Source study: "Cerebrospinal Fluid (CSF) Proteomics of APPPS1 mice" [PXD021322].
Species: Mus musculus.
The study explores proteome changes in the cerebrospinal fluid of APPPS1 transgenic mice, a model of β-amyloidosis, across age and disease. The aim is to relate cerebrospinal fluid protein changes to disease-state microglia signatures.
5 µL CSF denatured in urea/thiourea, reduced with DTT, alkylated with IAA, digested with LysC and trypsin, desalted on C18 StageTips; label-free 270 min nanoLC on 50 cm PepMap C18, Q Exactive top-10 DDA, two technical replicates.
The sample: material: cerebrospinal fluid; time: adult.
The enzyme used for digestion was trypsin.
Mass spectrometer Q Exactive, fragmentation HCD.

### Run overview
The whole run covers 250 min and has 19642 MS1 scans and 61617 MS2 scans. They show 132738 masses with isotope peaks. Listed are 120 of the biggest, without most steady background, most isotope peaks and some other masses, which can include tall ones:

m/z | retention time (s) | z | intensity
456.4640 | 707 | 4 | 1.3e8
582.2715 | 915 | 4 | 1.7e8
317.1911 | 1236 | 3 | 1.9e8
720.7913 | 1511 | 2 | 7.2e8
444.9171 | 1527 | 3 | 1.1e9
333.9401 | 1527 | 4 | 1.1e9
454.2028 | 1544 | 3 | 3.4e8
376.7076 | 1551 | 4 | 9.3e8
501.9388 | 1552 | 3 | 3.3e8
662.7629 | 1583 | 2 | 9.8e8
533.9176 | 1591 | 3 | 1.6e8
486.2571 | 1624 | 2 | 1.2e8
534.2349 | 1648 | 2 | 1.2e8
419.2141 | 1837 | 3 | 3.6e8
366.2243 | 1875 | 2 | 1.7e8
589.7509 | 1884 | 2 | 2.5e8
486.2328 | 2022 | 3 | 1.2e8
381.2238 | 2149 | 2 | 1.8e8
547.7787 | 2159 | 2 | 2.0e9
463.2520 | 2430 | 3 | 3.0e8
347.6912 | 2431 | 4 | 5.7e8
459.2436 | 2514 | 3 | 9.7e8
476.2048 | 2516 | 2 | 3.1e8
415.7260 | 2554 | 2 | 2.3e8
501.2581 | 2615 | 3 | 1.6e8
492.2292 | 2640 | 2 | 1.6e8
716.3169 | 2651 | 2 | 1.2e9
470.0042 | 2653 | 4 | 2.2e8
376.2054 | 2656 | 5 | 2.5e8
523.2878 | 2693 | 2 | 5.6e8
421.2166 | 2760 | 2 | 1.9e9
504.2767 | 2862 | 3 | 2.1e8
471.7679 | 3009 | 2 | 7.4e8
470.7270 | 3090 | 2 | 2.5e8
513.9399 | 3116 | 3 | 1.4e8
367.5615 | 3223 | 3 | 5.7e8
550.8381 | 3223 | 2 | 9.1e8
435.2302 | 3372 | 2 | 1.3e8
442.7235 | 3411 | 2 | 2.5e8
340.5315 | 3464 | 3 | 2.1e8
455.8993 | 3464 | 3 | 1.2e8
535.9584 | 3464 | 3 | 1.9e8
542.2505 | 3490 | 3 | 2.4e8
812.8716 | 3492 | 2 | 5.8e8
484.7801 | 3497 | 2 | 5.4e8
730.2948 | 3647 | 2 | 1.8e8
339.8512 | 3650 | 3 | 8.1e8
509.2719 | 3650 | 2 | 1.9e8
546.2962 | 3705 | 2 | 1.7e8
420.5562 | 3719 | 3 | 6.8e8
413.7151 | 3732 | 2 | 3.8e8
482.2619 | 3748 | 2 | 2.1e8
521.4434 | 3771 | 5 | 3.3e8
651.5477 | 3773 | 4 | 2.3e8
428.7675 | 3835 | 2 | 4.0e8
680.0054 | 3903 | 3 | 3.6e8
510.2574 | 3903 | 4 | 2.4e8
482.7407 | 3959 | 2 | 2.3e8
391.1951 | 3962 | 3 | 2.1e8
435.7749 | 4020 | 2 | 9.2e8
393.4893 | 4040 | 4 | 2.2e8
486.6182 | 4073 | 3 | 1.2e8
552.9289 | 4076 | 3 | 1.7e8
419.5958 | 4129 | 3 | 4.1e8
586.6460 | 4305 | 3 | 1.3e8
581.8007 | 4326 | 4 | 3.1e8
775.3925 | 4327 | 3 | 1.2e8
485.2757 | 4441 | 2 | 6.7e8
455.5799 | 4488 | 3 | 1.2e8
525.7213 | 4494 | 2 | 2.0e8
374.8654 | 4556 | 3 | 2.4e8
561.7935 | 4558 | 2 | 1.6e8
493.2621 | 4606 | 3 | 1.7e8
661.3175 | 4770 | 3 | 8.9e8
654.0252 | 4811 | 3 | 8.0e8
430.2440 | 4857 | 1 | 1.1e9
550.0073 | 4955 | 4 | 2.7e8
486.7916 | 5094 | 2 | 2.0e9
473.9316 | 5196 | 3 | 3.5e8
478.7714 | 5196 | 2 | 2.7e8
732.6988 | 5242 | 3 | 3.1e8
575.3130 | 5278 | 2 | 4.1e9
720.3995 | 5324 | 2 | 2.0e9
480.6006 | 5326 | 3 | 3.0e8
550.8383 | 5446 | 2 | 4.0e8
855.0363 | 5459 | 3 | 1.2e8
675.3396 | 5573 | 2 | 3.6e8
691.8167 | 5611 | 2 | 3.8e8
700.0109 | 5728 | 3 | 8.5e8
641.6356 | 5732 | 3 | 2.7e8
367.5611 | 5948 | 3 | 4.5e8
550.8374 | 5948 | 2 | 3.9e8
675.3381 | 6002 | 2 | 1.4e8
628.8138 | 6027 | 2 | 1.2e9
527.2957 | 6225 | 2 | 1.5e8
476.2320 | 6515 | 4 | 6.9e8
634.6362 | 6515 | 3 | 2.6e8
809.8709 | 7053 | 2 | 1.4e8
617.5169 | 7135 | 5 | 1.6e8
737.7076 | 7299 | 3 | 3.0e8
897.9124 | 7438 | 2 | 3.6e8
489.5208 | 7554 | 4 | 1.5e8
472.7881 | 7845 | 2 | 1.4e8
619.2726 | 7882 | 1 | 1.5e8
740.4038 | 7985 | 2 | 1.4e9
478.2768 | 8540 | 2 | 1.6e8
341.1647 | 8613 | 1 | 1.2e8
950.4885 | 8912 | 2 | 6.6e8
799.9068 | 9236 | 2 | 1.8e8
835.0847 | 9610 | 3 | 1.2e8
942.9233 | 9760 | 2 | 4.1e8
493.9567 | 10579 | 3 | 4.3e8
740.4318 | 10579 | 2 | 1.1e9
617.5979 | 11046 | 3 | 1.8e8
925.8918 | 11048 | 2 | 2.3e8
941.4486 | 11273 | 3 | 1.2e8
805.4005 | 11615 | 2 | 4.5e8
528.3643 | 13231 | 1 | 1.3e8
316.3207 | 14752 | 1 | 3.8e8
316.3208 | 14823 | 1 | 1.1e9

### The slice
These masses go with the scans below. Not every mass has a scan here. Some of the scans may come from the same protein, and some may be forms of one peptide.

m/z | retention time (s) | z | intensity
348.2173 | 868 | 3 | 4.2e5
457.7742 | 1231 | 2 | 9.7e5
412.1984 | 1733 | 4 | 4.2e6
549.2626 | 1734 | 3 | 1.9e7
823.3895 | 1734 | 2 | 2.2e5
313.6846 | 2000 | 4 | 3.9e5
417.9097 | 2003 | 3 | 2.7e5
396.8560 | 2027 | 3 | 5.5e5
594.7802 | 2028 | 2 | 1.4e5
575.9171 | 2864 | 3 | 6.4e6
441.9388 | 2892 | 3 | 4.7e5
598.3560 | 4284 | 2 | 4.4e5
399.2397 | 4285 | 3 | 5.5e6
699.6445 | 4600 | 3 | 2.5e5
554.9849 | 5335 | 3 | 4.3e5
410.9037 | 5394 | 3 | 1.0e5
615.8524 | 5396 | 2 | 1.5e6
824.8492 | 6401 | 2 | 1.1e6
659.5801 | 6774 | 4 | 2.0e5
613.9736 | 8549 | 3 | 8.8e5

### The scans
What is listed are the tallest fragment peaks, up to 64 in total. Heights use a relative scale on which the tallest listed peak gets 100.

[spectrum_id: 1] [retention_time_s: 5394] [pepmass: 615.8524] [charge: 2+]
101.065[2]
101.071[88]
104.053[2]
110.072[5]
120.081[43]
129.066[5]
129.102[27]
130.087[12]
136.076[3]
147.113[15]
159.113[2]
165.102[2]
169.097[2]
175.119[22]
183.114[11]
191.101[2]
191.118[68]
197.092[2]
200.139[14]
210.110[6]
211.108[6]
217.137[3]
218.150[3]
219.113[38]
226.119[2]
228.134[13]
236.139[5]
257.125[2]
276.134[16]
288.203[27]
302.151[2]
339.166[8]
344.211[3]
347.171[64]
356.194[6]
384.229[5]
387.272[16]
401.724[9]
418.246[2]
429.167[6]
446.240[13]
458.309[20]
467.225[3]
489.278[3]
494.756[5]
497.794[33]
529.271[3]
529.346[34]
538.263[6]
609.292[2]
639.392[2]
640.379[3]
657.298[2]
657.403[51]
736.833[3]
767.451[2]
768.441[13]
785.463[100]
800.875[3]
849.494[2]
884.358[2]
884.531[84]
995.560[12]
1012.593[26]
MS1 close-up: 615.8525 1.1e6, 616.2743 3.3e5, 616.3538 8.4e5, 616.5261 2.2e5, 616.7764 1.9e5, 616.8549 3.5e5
Fragment ions: y1 +R 175.119 | y2 +L 288.203 | y3 +V 387.272 | y4 +A 458.309 | y5 +A 529.346 | y6 +Q 657.403 | y7 +Q 785.463 | y8 +V 884.531 | y9 +Q 1012.593 | b2 +AF 219.113 | b3 +Q 347.171 | b4 +V 446.240 | y6-17 640.379 | y7-17 768.441 | y9-17 995.560 | a2 191.118 | a4 418.246 | QV-28 internal 200.139 | QV internal 228.134 | QQ internal 257.125 | FQ internal 276.134 | QVQ internal 356.194 | imm(Q) 101.071 | imm(F) 120.081
Candidates, best first: {"AFQVQQAAVLR": "99%"}
From: Bone morphogenetic protein 1 (Bmp1, P98063)

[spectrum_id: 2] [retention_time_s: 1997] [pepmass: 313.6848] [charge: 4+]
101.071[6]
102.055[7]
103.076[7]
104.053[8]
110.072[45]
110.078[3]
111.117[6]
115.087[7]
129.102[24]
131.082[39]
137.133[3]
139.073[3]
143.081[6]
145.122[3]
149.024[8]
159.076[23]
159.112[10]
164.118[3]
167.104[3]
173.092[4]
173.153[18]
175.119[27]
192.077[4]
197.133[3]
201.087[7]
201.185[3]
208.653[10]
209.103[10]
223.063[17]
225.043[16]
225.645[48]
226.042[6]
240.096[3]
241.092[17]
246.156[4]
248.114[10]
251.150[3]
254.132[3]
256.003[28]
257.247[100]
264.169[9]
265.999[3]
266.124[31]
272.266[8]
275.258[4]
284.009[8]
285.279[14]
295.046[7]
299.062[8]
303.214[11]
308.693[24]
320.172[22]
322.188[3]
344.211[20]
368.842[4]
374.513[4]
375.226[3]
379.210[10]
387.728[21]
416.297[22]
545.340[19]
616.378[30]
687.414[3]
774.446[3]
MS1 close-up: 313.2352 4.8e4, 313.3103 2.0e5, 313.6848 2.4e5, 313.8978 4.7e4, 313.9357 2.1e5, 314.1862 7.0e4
Fragment ions: y1 +R 175.119 | y2 +K 303.214 | y3 +L 416.297 | y3^2 208.653 | y4 +E 545.340 | y5 +A 616.378 | y5^2 308.693 | y6 +A 687.414 | y6^2 344.211 | y7 +S 774.446 | y7^2 387.728 | y10^3 +HLV 375.226 | b3 +GAH 266.124 | b4 +L 379.210 | y4-18^2 264.169 | b3-18 248.114 | a2 101.071 | AHL internal 322.188 | imm(E) 102.055 | imm(H) 110.072
Candidates, best first: {"GAHLVSAAELKR": "99%"}
From: Sushi domain containing 5 (Susd5, G3UW60)

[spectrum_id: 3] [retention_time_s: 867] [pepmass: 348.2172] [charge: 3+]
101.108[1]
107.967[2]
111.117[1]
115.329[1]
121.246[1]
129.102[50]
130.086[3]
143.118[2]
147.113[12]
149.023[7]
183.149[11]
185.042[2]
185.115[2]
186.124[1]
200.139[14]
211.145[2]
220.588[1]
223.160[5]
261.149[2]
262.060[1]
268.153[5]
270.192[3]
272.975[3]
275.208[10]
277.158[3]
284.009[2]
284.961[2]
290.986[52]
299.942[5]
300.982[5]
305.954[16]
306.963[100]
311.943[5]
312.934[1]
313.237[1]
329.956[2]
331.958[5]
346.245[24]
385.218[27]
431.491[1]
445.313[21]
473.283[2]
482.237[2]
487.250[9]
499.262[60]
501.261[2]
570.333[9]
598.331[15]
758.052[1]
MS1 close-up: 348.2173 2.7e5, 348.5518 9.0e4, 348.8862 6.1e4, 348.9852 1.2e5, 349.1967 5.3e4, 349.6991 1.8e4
Fragment ions: y1 +K 147.113 | y2 +K 275.208 | y3 +A 346.245 | y4 +V 445.313 | y4^2 223.160 | b2 +RL 270.192 | b3 +D 385.218 | b4 +N 499.262 | b5 +V 598.331 | y1-18 129.102 | y1-17 130.086 | b4-17 482.237 | a5 570.333 | imm(K) 101.108
Candidates, best first: {"RLDNVVAKK": "99%"}
From: Neuroendocrine protein 7B2 (Scg5, P12961)

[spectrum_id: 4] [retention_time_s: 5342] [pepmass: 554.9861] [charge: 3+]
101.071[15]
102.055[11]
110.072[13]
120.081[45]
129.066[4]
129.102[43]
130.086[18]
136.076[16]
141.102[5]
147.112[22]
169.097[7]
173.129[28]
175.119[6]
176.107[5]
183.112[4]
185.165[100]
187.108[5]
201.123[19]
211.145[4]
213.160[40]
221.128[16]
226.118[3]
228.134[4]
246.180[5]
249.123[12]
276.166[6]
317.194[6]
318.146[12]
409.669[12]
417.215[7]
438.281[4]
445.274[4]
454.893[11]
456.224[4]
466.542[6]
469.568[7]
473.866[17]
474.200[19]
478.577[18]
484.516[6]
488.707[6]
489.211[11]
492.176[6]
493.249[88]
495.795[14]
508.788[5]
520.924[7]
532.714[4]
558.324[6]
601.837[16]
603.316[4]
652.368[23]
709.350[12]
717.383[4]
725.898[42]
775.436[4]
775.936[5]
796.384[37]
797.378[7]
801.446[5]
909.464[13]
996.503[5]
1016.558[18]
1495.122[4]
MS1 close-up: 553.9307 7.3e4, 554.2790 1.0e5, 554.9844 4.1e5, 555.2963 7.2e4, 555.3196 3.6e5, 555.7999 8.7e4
Fragment ions: y1 +K 147.112 | y2 +V 246.180 | y4 +AQ 445.274 | y7 +ENI 801.446 | y9 +SK 1016.558 | y9^2 508.788 | y10^2 +V 558.324 | y11^2 +S 601.837 | y12^2 +T 652.368 | y13^2 +F 725.898 | y14^2 +V 775.436 | b2 +LV 213.160 | y1-18 129.102 | y1-17 130.086 | y13-17^2 717.383 | a2 185.165 | imm(Q) 101.071 | imm(E) 102.055 | imm(F) 120.081 | y14^2+i 775.936
Candidates, best first: {"LVFTSVSKENIAQVK": "99%"}
From: Sushi domain containing 5 (Susd5, G3UW60)

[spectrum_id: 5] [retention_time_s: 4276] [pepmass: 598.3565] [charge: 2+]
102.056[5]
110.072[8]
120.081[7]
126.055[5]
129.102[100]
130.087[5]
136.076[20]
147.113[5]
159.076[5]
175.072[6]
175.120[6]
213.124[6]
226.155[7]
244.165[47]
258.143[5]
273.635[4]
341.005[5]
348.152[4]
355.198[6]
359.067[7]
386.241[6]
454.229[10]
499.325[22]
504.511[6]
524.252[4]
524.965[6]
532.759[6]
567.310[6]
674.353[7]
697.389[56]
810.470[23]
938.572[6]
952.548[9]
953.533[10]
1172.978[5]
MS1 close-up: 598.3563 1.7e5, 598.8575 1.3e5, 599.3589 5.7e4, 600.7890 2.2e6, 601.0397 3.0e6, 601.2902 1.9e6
Fragment ions: y1 +K 147.113 | y2 +P 244.165 | y7 697.389 | y8 +L 810.470 | y9 +K 938.572 | b2 +TG 159.076 | b3 +V 258.143 | b4 +K 386.241 | b5 +L 499.325 | b10 952.548 | y1-18 129.102 | y1-17 130.087 | y2-18 226.155 | y3-18 355.198 | PGGLE internal 454.229 | imm(E) 102.056
Candidates, best first: {"TGVKLPGGLEPK": "99%"}
From: Insulin-like growth factor-binding protein 4 (Igfbp4, P47879)

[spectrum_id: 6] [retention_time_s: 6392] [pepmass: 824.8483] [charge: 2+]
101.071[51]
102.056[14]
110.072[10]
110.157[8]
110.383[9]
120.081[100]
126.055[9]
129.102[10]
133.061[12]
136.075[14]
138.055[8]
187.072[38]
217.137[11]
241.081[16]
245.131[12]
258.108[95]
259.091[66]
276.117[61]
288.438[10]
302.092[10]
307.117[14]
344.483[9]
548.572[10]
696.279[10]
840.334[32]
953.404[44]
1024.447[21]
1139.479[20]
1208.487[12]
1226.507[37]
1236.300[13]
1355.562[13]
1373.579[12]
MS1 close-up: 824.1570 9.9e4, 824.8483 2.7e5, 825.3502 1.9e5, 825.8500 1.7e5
Fragment ions: y2 +QE 276.117 | y6 696.279 | b2 +GE 187.072 | b7 840.334 | b8 +L 953.404 | b9 +A 1024.447 | b10 +D 1139.479 | b11 +S 1226.507 | b12 +F 1373.579 | y2-18 258.108 | y2-17 259.091 | b11-18 1208.487 | b12-18 1355.562 | imm(Q) 101.071 | imm(E) 102.056 | imm(H) 110.072 | imm(F) 120.081
Candidates, best first: {"GELDC[Carbamidomethyl]HQLADSFQE": "99%"}
From: Insulin-like growth factor-binding protein 4 (Igfbp4, P47879)

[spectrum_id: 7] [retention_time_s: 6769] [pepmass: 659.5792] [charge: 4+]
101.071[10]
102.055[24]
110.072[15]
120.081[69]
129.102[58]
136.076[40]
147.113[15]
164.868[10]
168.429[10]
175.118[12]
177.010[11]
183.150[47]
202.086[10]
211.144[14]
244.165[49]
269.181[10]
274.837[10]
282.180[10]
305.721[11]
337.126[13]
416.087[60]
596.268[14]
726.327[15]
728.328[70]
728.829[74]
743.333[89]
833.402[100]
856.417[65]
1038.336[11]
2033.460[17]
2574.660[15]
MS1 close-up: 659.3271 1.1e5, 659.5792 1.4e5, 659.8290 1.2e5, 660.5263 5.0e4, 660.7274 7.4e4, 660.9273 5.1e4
Fragment ions: y1 +K 147.113 | y2 +P 244.165 | y12^2 728.328 | b5 596.268 | b6 +F 743.333 | b7 +I 856.417 | b14^2 833.402 | y1-18 129.102 | IP-28 internal 183.150 | IP internal 211.144 | imm(E) 102.055 | imm(H) 110.072 | imm(F) 120.081 | y12^2+i 728.829
Candidates, best first: {"THEDLFIIPIPNC[Carbamidomethyl]DRNGNFHPK with an M+1 precursor": "90%"}
From: Insulin-like growth factor-binding protein 4 (Igfbp4, P47879)

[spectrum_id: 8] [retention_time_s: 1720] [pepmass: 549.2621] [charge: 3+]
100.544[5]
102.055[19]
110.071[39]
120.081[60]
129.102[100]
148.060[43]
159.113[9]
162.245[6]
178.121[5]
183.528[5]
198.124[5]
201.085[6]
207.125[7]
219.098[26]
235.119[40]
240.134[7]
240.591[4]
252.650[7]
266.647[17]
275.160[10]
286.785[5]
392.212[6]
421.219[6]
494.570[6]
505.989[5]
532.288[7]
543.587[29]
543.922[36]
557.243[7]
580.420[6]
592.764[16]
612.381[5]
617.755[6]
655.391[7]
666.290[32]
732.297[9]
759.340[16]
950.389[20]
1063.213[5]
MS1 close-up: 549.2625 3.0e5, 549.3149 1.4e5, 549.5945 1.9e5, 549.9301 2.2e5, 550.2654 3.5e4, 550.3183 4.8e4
Fragment ions: y1 +E 148.060 | y2 +A 219.098 | y8 950.389 | y10^2 +HF 617.755 | y11^2 +P 666.290 | y13^2 +SV 759.340 | b5^2 275.160 | b7^2 +FS 392.212 | y2-18 201.085 | b2-18 198.124 | b5-17 532.288 | b5-17^2 266.647 | prec-17^3 543.587 | PH-28 internal 207.125 | PH internal 235.119 | SVPH internal 421.219 | imm(E) 102.055 | imm(H) 110.071 | imm(F) 120.081 | prec-17^3+i 543.922
Candidates, best first: {"KSVPHFSEEEKEAE": "99%"}
From: Neuroendocrine protein 7B2 (Scg5, P12961)

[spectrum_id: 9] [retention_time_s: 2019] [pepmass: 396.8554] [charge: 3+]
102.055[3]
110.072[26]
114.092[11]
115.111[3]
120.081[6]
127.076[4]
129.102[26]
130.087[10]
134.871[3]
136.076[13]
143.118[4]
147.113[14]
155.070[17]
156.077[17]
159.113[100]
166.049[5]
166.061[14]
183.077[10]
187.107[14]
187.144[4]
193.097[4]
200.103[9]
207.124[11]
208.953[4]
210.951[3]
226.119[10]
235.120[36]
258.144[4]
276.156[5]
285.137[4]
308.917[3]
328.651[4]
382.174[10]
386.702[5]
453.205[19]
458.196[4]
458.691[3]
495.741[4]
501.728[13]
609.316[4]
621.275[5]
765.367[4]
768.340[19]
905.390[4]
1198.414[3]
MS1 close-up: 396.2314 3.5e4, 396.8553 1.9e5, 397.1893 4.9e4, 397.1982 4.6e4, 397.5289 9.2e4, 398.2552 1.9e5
Fragment ions: y1 +K 147.113 | y2 +E 276.156 | y5 +SEE 621.275 | y6 +F 768.340 | y7 +H 905.390 | y7^2 453.205 | y8^2 +P 501.728 | b2 +SV 187.107 | y1-18 129.102 | y1-17 130.087 | y2-18 258.144 | a2 159.113 | PH-28 internal 207.124 | PH internal 235.120 | HF internal 285.137 | imm(E) 102.055 | imm(H) 110.072 | imm(F) 120.081
Candidates, best first: {"SVPHFSEEEK": "99%"}
From: Neuroendocrine protein 7B2 (Scg5, P12961)

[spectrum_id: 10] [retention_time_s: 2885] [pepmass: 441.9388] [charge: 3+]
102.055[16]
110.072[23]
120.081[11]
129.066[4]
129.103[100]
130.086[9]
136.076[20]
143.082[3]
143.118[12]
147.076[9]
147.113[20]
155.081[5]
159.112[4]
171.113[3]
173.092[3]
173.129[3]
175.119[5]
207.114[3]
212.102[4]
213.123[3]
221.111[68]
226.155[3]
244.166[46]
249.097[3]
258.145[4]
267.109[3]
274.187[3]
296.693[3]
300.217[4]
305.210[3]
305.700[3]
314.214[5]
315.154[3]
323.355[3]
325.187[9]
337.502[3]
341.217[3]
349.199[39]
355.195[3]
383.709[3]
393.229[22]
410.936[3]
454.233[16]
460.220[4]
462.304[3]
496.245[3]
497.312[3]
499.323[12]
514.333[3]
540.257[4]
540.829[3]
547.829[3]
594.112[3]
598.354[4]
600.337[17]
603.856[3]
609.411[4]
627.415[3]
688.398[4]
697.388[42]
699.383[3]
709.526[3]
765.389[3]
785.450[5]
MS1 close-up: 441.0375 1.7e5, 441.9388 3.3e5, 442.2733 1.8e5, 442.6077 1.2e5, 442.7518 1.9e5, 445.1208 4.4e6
Compared with scan 5, this peptide measures about 128.10 Da heavier. Recurring here: scan 5's y1, y2 and y7. Moved by the same mass: that scan's b4 to 514.333 (b5 here), b5 to 627.415 (b6 here).
Fragment ions: y1 +K 147.113 | y2 +P 244.166 | y6 600.337 | y7 +P 697.388 | y7^2 349.199 | y11^2 547.829 | y12^2 +T 598.354 | b5 514.333 | b6 +L 627.415 | b6^2 314.214 | b11^2 540.829 | y1-18 129.103 | y1-17 130.086 | y2-18 226.155 | y3-18 355.195 | b2-17 213.123 | b5-17 497.312 | b6-18 609.411 | b6-18^2 305.210 | b6-17^2 305.700 | PGG internal 212.102 | TGV internal 258.145 | LPGG internal 325.187 | PGGLE internal 454.233 | imm(E) 102.055
Candidates, best first: {"KTGVKLPGGLEPK": "99%"}
From: Insulin-like growth factor-binding protein 4 (Igfbp4, P47879)

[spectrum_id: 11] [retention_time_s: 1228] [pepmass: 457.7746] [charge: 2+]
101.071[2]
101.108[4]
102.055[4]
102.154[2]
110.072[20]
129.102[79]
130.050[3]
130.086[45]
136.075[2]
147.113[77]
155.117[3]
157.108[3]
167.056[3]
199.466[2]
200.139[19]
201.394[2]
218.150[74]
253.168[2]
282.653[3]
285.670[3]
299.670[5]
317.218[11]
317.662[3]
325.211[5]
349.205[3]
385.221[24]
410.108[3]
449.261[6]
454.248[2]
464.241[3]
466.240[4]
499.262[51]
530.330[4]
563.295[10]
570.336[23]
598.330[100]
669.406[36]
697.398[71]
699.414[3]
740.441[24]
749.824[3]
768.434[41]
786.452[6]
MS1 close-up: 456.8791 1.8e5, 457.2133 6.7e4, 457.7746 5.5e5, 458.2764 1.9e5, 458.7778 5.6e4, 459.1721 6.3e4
Compared with scan 3, this peptide measures about 128.10 Da lighter. The peaks in common include that scan's b3, b4, b5 and y1. Moved by the same mass: scan 3's y3 to 218.150 (y2 here), y4 to 317.218 (y3 here).
Fragment ions: y1 +K 147.113 | y2 +A 218.150 | y3 +V 317.218 | y5 +NV 530.330 | b3 +RLD 385.221 | b4 +N 499.262 | b5 +V 598.330 | b5^2 299.670 | b6 +V 697.398 | b6^2 349.205 | b7 +A 768.434 | y1-18 129.102 | y1-17 130.086 | y2-18 200.139 | b2-17 253.168 | a5 570.336 | a6 669.406 | a7 740.441 | prec-17^2 449.261 | imm(K) 101.108
Candidates, best first: {"RLDNVVAK": "99%"}
From: Neuroendocrine protein 7B2 (Scg5, P12961)

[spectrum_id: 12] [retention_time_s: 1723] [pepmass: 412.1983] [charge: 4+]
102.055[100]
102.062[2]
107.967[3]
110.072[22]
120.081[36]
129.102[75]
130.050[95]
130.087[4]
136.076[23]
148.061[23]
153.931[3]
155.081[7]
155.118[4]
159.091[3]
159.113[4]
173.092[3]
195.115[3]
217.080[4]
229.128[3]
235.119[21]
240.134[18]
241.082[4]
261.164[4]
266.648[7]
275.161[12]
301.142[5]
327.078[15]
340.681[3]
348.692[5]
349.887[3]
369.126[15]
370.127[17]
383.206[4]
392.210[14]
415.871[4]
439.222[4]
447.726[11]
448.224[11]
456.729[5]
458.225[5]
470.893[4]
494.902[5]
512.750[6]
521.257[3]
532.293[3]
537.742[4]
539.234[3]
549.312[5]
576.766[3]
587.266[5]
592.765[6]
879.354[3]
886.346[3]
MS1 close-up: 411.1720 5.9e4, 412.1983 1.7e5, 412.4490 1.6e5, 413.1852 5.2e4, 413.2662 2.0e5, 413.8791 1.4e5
Same neutral mass as scan 8, at another charge and at about the same time. Recurring here: scan 8's b5^2, b7^2 and y1.
Fragment ions: y1 +E 148.061 | b5 549.312 | b5^2 275.161 | b6^2 +F 348.692 | b7^2 +S 392.210 | b8^2 +E 456.729 | b9^2 +E 521.257 | y1-18 130.050 | y4-18 458.225 | y5-18 587.266 | b5-17 532.293 | b5-17^2 266.648 | b7-18^2 383.206 | b8-18^2 447.726 | b8-17^2 448.224 | b9-17^2 512.750 | b10-18^2 576.766 | SE internal 217.080 | PH internal 235.119 | imm(E) 102.055 | imm(H) 110.072 | imm(F) 120.081
Candidates, best first: {"KSVPHFSEEEKEAE": "90%"}
From: Neuroendocrine protein 7B2 (Scg5, P12961)

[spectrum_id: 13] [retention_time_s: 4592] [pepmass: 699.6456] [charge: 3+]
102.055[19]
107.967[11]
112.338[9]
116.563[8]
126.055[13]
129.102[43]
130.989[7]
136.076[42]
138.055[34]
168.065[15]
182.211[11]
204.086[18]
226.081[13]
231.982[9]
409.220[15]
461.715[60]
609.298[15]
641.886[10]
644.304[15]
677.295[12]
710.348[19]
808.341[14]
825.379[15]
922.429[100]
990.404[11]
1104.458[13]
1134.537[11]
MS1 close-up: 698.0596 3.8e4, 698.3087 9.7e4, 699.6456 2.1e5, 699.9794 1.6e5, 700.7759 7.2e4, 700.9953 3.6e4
Fragment ions: y3 +FSR 409.220 | y5 +AE 609.298 | y6 +T 710.348 | y7 +D 825.379 | y8 +P 922.429 | y8^2 461.715 | b9 990.404 | b10 +N 1104.458 | y7-17 808.341 | imm(E) 102.055
Candidates, best first: {"KTADDGC[Carbamidomethyl]LENAPDTAEFSR": "90%"}
From: Neuroendocrine protein 7B2 (Scg5, P12961)

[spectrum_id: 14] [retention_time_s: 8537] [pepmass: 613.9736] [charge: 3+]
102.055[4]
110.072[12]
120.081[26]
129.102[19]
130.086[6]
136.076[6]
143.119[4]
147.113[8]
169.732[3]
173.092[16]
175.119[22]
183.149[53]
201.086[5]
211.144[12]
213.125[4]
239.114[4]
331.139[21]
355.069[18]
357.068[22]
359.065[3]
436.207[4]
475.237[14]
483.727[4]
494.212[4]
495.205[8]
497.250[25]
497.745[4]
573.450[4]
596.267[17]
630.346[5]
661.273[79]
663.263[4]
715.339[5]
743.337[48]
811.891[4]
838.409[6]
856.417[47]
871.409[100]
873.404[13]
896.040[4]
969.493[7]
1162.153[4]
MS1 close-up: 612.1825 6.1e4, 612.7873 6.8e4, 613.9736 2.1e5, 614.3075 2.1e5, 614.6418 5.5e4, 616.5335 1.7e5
Fragment ions: y1 +R 175.119 | y5 661.273 | y5^2 331.139 | y7 +PI 871.409 | y7^2 436.207 | b2 +TH 239.114 | b5 +EDL 596.267 | b6 +F 743.337 | b7 +I 856.417 | b8 +I 969.493 | b7-18 838.409 | a6 715.339 | IP-28 internal 183.149 | IP internal 211.144 | imm(E) 102.055 | imm(H) 110.072 | imm(F) 120.081
Candidates, best first: {"THEDLFIIPIPNC[Carbamidomethyl]DR": "99%"}
From: Insulin-like growth factor-binding protein 4 (Igfbp4, P47879)

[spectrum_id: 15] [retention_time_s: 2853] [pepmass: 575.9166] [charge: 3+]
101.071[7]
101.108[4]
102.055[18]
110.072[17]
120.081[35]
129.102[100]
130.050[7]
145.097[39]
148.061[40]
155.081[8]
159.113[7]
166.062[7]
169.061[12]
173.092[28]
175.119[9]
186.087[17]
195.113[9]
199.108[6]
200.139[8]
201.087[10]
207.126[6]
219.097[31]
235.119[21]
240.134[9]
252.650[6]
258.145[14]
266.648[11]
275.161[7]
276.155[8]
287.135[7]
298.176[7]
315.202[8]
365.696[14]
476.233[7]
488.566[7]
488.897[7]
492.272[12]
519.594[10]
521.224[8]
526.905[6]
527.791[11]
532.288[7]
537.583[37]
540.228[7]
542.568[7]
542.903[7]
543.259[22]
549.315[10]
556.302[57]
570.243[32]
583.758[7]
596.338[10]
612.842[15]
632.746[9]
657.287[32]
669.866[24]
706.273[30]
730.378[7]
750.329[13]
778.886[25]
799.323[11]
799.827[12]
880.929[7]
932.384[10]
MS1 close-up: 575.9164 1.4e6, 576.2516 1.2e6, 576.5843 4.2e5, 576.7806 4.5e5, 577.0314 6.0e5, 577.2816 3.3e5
Compared with scan 8, the neutral mass is about 79.96 Da heavier. The peaks in common include scan 8's b5^2, y1 and y2. Shifted by that mass, divided by the ion's charge: that scan's y11^2 to 706.273, y13^2 to 799.323.
Fragment ions: y1 +E 148.061 | y2 +A 219.097 | y4 +KE 476.233 | y11^2 706.273 | y13^2 +SV 799.323 | b3 +KSV 315.202 | b5 +PH 549.315 | b5^2 275.161 | y1-18 130.050 | y2-18 201.087 | y8-98 932.384 | y9-98^2 540.228 | y11-98^2 657.287 | y13-98^2 750.329 | b2-17 199.108 | b3-17 298.176 | b5-17 532.288 | b5-17^2 266.648 | a1 101.108 | prec-98^3 543.259 | prec-17^3 570.243 | imm(E) 102.055 | imm(H) 110.072 | imm(F) 120.081 | y13^2+i 799.827
Candidates, best first: {"KSVPHFS[Phospho]EEEKEAE": "80%", "anything else": "20%"}
From: Neuroendocrine protein 7B2 (Scg5, P12961), if the peptide is right

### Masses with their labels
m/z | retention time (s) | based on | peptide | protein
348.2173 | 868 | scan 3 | RLDNVVAKK | Scg5
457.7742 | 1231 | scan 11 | RLDNVVAK | Scg5
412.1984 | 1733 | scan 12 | KSVPHFSEEEKEAE | Scg5
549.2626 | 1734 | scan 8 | KSVPHFSEEEKEAE | Scg5
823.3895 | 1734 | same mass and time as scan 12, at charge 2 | KSVPHFSEEEKEAE | Scg5
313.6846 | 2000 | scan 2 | GAHLVSAAELKR | Susd5
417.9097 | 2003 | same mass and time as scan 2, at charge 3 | GAHLVSAAELKR | Susd5
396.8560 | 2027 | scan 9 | SVPHFSEEEK | Scg5
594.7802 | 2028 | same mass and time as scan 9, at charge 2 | SVPHFSEEEK | Scg5
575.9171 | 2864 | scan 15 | KSVPHFS[Phospho]EEEKEAE (uncertain) | Scg5, if the peptide is right
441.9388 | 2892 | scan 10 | KTGVKLPGGLEPK | Igfbp4
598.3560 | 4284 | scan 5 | TGVKLPGGLEPK | Igfbp4
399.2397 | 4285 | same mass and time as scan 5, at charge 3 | TGVKLPGGLEPK | Igfbp4
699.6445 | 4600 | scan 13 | KTADDGC[Carbamidomethyl]LENAPDTAEFSR | Scg5
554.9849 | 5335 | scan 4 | LVFTSVSKENIAQVK | Susd5
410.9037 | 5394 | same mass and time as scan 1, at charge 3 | AFQVQQAAVLR | Bmp1
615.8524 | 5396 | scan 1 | AFQVQQAAVLR | Bmp1
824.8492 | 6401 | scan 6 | GELDC[Carbamidomethyl]HQLADSFQE | Igfbp4
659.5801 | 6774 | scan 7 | THEDLFIIPIPNC[Carbamidomethyl]DRNGNFHPK with an M+1 precursor | Igfbp4
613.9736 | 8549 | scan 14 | THEDLFIIPIPNC[Carbamidomethyl]DR | Igfbp4

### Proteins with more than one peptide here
- Scans 2 and 4: 2 peptides of Sushi domain containing 5 (Susd5, G3UW60). These scans cover residues 61-72 and 246-260 of its 619 residues.
- Scans 3, 8, 9, 11, 12 and 13: 5 peptides of Neuroendocrine protein 7B2 (Scg5, P12961). These scans cover residues 124-142 and 191-212 of its 212 residues. Scan 15 may belong here too.
- Scans 5, 6, 7, 10 and 14: 5 peptides of Insulin-like growth factor-binding protein 4 (Igfbp4, P47879). These scans cover residues 188-209 and 228-254 of its 254 residues.